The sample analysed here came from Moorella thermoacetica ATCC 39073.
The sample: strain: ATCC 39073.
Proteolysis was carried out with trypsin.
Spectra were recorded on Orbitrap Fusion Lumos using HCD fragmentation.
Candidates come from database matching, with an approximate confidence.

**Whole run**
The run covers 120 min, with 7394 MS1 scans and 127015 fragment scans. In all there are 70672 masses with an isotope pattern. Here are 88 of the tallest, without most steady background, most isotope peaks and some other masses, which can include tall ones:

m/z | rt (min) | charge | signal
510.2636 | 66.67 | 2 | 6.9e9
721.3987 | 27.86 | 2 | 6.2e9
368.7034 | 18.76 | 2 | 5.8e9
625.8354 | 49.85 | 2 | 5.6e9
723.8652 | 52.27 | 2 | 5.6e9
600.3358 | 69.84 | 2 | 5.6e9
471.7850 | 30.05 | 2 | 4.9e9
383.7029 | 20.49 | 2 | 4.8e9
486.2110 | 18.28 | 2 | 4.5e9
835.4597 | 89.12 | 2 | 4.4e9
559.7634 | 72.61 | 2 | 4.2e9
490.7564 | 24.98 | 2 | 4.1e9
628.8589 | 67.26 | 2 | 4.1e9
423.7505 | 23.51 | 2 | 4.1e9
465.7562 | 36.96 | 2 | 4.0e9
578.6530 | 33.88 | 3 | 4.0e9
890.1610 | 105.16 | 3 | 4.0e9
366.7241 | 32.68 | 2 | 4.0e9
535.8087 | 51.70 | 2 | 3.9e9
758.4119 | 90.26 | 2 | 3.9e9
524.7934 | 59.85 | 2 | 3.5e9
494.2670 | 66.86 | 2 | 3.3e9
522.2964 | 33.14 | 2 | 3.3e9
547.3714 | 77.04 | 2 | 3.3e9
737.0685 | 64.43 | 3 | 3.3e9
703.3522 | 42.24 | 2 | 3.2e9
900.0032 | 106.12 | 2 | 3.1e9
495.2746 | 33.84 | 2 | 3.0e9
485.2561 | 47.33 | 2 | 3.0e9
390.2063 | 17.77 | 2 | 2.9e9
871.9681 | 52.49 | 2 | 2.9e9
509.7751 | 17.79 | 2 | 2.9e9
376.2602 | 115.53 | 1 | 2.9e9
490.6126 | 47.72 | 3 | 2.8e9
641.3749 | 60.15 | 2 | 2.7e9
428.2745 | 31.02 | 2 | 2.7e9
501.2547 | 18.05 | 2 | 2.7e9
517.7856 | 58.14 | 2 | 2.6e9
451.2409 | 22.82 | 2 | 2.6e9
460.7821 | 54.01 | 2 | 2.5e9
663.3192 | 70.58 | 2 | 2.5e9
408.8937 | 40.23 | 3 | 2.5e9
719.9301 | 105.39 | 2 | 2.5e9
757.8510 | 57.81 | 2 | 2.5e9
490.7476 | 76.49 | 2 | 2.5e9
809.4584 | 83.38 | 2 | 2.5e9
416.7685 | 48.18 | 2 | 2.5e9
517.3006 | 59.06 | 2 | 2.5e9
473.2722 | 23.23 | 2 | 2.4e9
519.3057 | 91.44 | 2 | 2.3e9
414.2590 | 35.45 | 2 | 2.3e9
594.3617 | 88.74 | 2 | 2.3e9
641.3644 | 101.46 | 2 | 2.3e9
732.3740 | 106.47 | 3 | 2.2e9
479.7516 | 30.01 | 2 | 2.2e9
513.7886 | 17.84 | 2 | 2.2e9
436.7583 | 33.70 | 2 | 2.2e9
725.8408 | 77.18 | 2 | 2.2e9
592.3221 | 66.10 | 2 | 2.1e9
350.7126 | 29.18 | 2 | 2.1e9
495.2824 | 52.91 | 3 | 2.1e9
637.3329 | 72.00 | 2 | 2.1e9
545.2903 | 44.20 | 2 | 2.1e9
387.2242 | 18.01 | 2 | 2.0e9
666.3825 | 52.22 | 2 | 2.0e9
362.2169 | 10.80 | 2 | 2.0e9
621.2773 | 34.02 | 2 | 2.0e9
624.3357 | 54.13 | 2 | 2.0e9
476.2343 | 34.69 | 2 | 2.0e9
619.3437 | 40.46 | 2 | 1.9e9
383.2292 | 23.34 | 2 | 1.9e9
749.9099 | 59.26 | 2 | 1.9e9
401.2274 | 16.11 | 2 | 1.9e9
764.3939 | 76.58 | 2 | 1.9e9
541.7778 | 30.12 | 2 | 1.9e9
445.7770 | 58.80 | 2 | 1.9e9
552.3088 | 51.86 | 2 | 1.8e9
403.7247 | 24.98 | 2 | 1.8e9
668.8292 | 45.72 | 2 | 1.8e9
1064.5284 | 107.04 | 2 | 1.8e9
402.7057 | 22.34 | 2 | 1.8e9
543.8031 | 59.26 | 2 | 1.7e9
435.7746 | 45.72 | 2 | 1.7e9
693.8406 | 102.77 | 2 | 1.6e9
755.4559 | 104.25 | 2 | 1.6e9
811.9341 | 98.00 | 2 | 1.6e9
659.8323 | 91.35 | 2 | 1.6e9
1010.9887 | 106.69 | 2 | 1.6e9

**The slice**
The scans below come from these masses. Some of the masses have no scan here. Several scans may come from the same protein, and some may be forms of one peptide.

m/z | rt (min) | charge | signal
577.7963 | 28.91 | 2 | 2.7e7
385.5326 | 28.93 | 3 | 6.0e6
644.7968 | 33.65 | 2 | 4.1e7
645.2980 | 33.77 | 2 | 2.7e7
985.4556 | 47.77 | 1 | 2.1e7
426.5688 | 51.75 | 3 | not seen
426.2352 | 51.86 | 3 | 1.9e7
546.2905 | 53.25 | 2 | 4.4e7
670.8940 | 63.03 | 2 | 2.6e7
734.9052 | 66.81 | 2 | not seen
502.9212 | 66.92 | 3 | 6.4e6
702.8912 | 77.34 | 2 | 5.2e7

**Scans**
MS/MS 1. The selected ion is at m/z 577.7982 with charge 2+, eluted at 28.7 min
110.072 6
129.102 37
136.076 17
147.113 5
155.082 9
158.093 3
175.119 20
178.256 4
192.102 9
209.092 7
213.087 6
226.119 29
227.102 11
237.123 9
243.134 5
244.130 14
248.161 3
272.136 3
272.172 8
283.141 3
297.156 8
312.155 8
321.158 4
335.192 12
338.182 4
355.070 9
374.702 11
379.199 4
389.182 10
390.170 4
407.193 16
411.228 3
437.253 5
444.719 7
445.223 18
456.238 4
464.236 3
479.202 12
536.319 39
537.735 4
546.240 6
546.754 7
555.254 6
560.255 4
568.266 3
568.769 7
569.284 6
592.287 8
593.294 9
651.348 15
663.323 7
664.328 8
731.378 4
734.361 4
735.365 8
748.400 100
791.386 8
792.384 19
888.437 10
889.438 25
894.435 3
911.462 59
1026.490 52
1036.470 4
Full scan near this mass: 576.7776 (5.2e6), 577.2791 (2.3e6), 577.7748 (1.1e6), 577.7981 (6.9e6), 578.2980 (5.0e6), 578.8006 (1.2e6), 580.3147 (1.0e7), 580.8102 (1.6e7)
Rank 1: KDYPDVVYR
How sure: 0.99
Protein: Protein translocase subunit SecA (secA, Q2RLX5)
Annotated peaks: 136.08 [imm. Y], 158.09 [y1-NH3], 175.12 [y1], 213.09 [int. PD], 226.12 [b2-H2O], 227.10 [b2-NH3], 244.13 [b2], 312.16 [int. PDV], 321.16 [y2-NH3], 338.18 [y2], 374.70 [y6++], 379.20 [a3], 389.18 [b3-H2O], 390.17 [b3-NH3], 407.19 [b3], 437.25 [y3], 456.24 [y7++], 536.32 [y4], 569.28 [parent-NH3++], 651.35 [y5], 731.38 [y6-NH3], 748.40 [y6], 894.44 [y7-NH3], 911.46 [y7], 1026.49 [y8]
Likely interfering peptide: YTPGAALGSC[Carbamidomethyl]R, charge 2, m/z 576.78; its peaks: 479.20 [y4], 592.29 [y5], 663.32 [y6], 734.36 [y7], 791.39 [y8], 888.44 [y9]

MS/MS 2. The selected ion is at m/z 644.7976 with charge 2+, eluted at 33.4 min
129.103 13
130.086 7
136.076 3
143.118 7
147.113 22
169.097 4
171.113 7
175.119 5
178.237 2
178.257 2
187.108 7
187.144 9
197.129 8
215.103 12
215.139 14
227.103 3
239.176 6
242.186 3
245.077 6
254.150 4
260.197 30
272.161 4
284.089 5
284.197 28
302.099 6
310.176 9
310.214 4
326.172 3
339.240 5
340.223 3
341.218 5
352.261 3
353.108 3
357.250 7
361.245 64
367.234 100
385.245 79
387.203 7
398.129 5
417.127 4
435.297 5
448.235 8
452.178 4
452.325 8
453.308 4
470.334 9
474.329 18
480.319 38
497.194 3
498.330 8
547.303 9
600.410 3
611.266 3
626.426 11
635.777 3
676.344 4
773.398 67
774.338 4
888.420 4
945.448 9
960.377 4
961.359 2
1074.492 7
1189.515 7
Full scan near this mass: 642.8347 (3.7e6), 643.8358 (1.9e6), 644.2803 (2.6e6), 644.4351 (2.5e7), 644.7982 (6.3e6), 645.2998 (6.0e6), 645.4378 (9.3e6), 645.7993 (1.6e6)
Rank 1: VDEGDPEVMAAR
How sure: 0.99
Protein: Protein translocase subunit SecA (secA, Q2RLX5)
Annotated peaks: 175.12 [y1], 187.11 [a2], 215.10 [b2], 387.20 [y7++], 448.24 [y4], 547.30 [y5], 676.34 [y6], 773.40 [y7], 888.42 [y8], 945.45 [y9], 1074.49 [y10], 1189.52 [y11]

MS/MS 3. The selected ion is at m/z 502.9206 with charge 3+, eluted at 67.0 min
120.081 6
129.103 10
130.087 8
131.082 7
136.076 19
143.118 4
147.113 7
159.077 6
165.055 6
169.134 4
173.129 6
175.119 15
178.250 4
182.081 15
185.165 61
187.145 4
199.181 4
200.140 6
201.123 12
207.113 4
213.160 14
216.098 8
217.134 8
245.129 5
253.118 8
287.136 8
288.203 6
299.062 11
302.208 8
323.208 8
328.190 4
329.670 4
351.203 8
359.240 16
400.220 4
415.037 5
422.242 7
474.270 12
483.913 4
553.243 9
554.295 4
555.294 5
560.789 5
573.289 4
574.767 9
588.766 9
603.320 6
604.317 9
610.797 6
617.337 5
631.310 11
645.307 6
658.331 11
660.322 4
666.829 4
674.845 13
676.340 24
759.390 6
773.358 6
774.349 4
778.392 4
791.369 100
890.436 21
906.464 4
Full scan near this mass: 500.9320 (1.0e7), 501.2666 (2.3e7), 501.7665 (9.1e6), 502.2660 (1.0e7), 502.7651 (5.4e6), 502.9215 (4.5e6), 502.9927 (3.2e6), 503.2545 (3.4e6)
Rank 1: GTDIILGGNPEALAK, carrying a calcium ion in place of two protons (+37.947 Da) at an undetermined site
How sure: 0.40
Protein: Protein translocase subunit SecA (secA, Q2RLX5), if the peptide is right
Annotated peaks: 129.10 [y1-H2O], 130.09 [y1-NH3], 131.08 [a2], 147.11 [y1], 159.08 [b2], 200.14 [y2-H2O], 201.12 [y2-NH3], 483.91 [y14+++], 560.79 [y11++], 617.34 [y12++], 674.85 [y13++]

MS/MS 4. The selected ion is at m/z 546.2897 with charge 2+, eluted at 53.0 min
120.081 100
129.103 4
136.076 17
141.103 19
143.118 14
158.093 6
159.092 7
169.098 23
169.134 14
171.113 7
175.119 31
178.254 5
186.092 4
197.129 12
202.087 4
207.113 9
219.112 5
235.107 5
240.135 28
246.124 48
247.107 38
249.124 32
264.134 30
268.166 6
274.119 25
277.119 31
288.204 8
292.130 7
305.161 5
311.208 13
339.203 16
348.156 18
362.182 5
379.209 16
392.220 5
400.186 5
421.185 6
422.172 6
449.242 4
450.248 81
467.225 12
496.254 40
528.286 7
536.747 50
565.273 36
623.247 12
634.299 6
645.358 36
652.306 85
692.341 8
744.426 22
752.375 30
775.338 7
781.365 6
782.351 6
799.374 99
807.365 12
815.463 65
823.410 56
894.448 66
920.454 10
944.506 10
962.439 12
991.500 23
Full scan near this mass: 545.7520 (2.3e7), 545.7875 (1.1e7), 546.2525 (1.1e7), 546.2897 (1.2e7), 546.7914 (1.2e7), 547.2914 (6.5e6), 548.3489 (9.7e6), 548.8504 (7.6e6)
Rank 1: FEAVVEEIR
How sure: 0.95
Protein: Protein translocase subunit SecA (secA, Q2RLX5)
Annotated peaks: 120.08 [imm. F], 158.09 [y1-NH3], 175.12 [y1], 249.12 [a2], 277.12 [b2], 288.20 [y2], 348.16 [b3], 528.29 [b5-H2O], 645.36 [y5], 744.43 [y6], 815.46 [y7], 944.51 [y8]
Likely interfering peptide: VPAAVWYER, charge 2, m/z 545.79; its peaks: 197.13 [b2], 268.17 [b3], 339.20 [b4], 467.23 [y3], 752.38 [y5], 823.41 [y6], 894.45 [y7], 991.50 [y8]

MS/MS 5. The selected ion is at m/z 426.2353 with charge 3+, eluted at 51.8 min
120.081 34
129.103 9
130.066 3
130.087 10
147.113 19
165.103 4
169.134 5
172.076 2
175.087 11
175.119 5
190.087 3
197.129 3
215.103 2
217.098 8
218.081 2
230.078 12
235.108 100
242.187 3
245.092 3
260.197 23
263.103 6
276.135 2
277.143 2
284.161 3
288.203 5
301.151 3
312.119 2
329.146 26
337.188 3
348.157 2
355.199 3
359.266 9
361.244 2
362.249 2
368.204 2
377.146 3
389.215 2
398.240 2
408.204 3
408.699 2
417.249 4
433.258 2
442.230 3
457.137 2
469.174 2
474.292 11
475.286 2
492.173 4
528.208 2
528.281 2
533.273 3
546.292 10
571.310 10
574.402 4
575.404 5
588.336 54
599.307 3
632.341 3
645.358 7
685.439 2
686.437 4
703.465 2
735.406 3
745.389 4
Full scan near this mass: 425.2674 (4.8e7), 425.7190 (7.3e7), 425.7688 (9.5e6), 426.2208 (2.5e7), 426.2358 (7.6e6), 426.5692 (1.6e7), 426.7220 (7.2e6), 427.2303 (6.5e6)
Against scan 4, the neutral mass is about 185.12 Da heavier. Recurring here: that scan's y1, y2 and y5. Moved by the same mass: scan 4's b3 to 533.27 (b5 here).
Rank 1: GKFEAVVEEIR
How sure: 0.90
Protein: Protein translocase subunit SecA (secA, Q2RLX5)
Annotated peaks: 120.08 [imm. F], 175.12 [y1], 288.20 [y2], 417.25 [y3], 528.28 [y4-H2O], 533.27 [b5], 546.29 [y4], 632.34 [b6], 645.36 [y5]
Likely interfering peptide: DFNDVLK, charge 2, m/z 425.72; its peaks: 147.11 [y1], 260.20 [y2], 263.10 [b2], 359.27 [y3], 377.15 [b3], 474.29 [y4], 492.17 [b4], 588.34 [y5], 735.41 [y6]

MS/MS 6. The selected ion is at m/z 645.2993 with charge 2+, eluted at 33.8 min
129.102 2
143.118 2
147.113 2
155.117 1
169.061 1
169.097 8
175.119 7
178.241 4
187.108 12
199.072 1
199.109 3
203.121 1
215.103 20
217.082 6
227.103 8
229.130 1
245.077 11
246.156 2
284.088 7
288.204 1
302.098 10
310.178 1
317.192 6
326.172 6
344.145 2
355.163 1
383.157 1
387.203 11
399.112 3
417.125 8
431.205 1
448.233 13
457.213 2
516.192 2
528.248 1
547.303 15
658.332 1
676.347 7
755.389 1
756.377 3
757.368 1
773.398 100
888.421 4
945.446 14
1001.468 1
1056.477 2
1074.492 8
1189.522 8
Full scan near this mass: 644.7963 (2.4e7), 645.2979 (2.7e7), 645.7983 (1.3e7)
Rank 1: VDEGDPEVMAAR picked at isotope +1
How sure: 0.99
Protein: Protein translocase subunit SecA (secA, Q2RLX5)
Annotated peaks: 175.12 [y1], 187.11 [a2], 199.11 [int. PE-CO], 215.10 [b2], 217.08 [int. DE-CO], 227.10 [int. PE], 229.13 [y2-NH3], 245.08 [int. DE], 246.16 [y2], 284.09 [int. DEG-H2O], 302.10 [int. DEG], 317.19 [y3], 326.17 [int. PEV], 344.15 [b3], 383.16 [b4-H2O], 387.20 [y7++], 417.13 [int. DEGD], 431.21 [y4-NH3], 448.23 [y4], 457.21 [int. PEVM], 516.19 [b5], 528.25 [int. PEVMA], 547.30 [y5], 658.33 [y6-H2O], 676.35 [y6], 755.39 [y7-H2O], 756.38 [y7-NH3], 773.40 [y7], 888.42 [y8], 945.45 [y9], 1056.48 [y10-H2O], 1074.49 [y10], 1189.52 [y11]

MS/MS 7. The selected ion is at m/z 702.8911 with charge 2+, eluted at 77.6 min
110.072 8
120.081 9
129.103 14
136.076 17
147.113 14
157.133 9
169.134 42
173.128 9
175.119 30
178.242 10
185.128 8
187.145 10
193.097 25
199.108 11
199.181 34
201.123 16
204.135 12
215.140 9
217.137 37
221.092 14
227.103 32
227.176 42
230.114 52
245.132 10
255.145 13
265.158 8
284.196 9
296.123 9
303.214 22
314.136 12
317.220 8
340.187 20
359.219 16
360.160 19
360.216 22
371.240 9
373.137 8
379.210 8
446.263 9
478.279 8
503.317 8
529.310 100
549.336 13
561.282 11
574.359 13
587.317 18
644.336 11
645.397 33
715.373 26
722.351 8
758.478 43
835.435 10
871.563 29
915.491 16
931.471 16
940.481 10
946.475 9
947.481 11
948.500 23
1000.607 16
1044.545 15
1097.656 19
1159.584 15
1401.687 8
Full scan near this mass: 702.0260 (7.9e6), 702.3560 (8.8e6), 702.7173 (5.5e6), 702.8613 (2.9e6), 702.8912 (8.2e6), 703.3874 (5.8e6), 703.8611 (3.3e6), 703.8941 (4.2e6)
Rank 1: GYSPEIIAAATAIK
How sure: 0.99
Protein: Protein translocase subunit SecA (secA, Q2RLX5)
Annotated peaks: 129.10 [y1-H2O], 136.08 [imm. Y], 147.11 [y1], 193.10 [a2], 221.09 [b2], 296.12 [int. SPE-H2O], 314.14 [int. SPE], 340.19 [int. PEI], 503.32 [y5], 549.34 [y11++], 574.36 [y6], 645.40 [y7], 758.48 [y8], 871.56 [y9], 1000.61 [y10], 1097.66 [y11]
Likely interfering peptide: LMDIDEQLELGK, charge 2, m/z 702.36; its peaks: 204.14 [y2], 245.13 [b2], 317.22 [y3], 360.16 [b3], 446.26 [y4], 931.47 [y8], 1159.58 [y10]

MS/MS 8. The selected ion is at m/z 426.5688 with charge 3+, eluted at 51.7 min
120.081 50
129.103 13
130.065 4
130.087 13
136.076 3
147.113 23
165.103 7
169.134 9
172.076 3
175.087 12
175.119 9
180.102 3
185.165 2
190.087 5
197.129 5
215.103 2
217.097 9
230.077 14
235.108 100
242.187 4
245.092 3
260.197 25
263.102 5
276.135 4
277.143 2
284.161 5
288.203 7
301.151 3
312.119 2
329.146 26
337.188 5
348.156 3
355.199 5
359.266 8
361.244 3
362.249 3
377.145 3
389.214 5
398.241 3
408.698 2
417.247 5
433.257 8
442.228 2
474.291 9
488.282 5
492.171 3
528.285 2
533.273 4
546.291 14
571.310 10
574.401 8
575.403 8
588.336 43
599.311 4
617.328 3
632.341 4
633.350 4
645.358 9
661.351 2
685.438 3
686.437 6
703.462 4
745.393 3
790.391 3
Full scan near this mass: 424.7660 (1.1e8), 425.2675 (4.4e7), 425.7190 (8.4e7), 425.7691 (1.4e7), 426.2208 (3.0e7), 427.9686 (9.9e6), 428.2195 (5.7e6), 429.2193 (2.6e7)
Rank 1: GKFEAVVEEIR picked at isotope +1
How sure: 0.85
Protein: Protein translocase subunit SecA (secA, Q2RLX5)
Annotated peaks: 120.08 [imm. F], 175.12 [y1], 288.20 [y2], 417.25 [y3], 533.27 [b5], 546.29 [y4], 632.34 [b6], 633.35 [b6 isotope], 645.36 [y5]

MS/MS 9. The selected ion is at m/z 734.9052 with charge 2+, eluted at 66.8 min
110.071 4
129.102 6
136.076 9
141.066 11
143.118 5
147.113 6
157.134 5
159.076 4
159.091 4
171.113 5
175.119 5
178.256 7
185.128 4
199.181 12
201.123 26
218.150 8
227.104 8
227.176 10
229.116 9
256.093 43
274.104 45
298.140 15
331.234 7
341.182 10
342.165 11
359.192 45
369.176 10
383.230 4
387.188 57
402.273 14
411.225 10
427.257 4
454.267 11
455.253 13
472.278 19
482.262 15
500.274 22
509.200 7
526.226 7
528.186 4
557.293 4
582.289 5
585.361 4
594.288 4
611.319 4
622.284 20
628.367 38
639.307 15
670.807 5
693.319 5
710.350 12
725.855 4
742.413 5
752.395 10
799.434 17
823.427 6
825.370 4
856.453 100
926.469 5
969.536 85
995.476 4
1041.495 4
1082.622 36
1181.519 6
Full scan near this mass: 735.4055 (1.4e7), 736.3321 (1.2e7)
Rank 1: GTDIILGGNPEALAK
How sure: 0.99
Protein: Protein translocase subunit SecA (secA, Q2RLX5)
Annotated peaks: 129.10 [y1-H2O], 141.07 [b2-H2O], 143.12 [int. LG-CO], 147.11 [y1], 157.13 [int. AL-CO], 159.08 [b2], 171.11 [int. LG], 185.13 [int. AL], 199.18 [int. II-CO], 201.12 [y2-NH3], 218.15 [y2], 227.10 [int. PE], 227.18 [int. II], 229.12 [int. DI], 256.09 [b3-H2O], 274.10 [b3], 298.14 [int. PEA], 331.23 [y3], 359.19 [a4], 369.18 [b4-H2O], 387.19 [b4], 402.27 [y4], 411.23 [int. PEAL], 472.28 [a5], 482.26 [b5-H2O], 500.27 [b5], 628.37 [y6], 742.41 [y7], 799.43 [y8], 823.43 [b9-H2O], 856.45 [y9], 969.54 [y10], 1082.62 [y11]

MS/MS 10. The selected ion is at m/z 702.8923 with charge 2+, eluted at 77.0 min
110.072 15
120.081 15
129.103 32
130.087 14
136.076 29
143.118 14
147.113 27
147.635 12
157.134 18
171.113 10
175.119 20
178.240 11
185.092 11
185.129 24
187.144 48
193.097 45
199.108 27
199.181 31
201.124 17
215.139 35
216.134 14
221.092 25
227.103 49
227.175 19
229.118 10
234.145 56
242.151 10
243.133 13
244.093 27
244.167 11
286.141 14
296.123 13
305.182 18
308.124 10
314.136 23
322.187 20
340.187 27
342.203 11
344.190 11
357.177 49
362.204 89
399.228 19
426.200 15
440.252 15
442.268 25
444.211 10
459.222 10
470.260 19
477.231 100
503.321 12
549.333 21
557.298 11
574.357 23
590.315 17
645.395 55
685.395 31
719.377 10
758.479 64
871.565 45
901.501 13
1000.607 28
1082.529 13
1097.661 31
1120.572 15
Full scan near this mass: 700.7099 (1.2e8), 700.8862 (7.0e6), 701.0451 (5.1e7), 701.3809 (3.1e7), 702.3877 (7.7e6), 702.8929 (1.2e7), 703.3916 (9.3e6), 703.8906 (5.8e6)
Same precursor as scan 7. Shared peaks include that scan's y5, y6, y7, y8, y9, y10, y11 and y11++.
Rank 1: GYSPEIIAAATAIK
How sure: 0.99
Protein: Protein translocase subunit SecA (secA, Q2RLX5)
Annotated peaks: 129.10 [y1-H2O], 130.09 [y1-NH3], 136.08 [imm. Y], 147.11 [y1], 193.10 [a2], 221.09 [b2], 296.12 [int. SPE-H2O], 308.12 [b3], 314.14 [int. SPE], 340.19 [int. PEI], 503.32 [y5], 549.33 [y11++], 574.36 [y6], 645.40 [y7], 758.48 [y8], 871.57 [y9], 1000.61 [y10], 1097.66 [y11]

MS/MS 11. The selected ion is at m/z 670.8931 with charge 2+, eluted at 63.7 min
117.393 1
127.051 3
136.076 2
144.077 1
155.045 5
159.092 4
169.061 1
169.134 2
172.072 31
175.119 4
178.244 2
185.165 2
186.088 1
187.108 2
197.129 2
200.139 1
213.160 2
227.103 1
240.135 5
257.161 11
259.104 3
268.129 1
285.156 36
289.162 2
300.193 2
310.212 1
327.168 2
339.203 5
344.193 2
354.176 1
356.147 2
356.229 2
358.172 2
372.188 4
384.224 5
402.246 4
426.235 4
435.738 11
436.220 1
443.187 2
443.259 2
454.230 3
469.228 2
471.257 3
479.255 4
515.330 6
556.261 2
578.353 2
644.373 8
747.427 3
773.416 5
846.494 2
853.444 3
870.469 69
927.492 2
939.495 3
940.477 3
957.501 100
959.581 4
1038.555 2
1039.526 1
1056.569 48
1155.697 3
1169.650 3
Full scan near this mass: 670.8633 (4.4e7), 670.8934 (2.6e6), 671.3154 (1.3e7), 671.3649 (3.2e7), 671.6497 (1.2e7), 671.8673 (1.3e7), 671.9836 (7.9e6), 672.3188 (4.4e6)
Rank 1: GQPVLVGTISIEK
How sure: 0.75
Other contenders: GQVPLVGTISIEK (0.15)
Protein: Protein translocase subunit SecA (secA, Q2RLX5), if the peptide is right
Annotated peaks (top candidate): 169.06 [b2-NH3], 186.09 [b2], 578.35 [y11++], 747.43 [y7], 846.49 [y8], 959.58 [y9], 1155.70 [y11]
Likely interfering peptide: GNIVSPEEIINR, charge 2, m/z 670.86; its peaks: 172.07 [b2], 175.12 [y1], 285.16 [b3], 289.16 [y2], 384.22 [b4], 402.25 [y3], 471.26 [b5], 515.33 [y4], 644.37 [y5], 773.42 [y6], 870.47 [y7], 957.50 [y8], 1056.57 [y9], 1169.65 [y10]

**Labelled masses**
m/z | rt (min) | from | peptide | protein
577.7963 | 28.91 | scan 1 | KDYPDVVYR | secA
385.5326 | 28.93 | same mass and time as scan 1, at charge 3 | KDYPDVVYR | secA
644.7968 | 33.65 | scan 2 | VDEGDPEVMAAR | secA
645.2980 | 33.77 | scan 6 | VDEGDPEVMAAR picked at isotope +1 | secA
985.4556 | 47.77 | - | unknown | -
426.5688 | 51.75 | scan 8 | GKFEAVVEEIR picked at isotope +1 | secA
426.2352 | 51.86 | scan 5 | GKFEAVVEEIR | secA
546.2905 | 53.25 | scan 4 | FEAVVEEIR | secA
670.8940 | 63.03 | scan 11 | GQPVLVGTISIEK (uncertain) | secA, if the peptide is right
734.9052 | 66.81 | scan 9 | GTDIILGGNPEALAK | secA
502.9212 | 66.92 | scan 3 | GTDIILGGNPEALAK, carrying a calcium ion in place of two protons (+37.947 Da) at an undetermined site (only a guess) | secA, if the peptide is right
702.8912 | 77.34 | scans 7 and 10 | GYSPEIIAAATAIK | secA

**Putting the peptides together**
- Scans 1, 2, 4, 5, 6, 7, 8, 9 and 10: 6 peptides of Protein translocase subunit SecA (secA, Q2RLX5). These scans cover residues 402-410, 414-424, 491-505 and 512-537 of its 896 residues. Scans 3 and 11 may belong here too.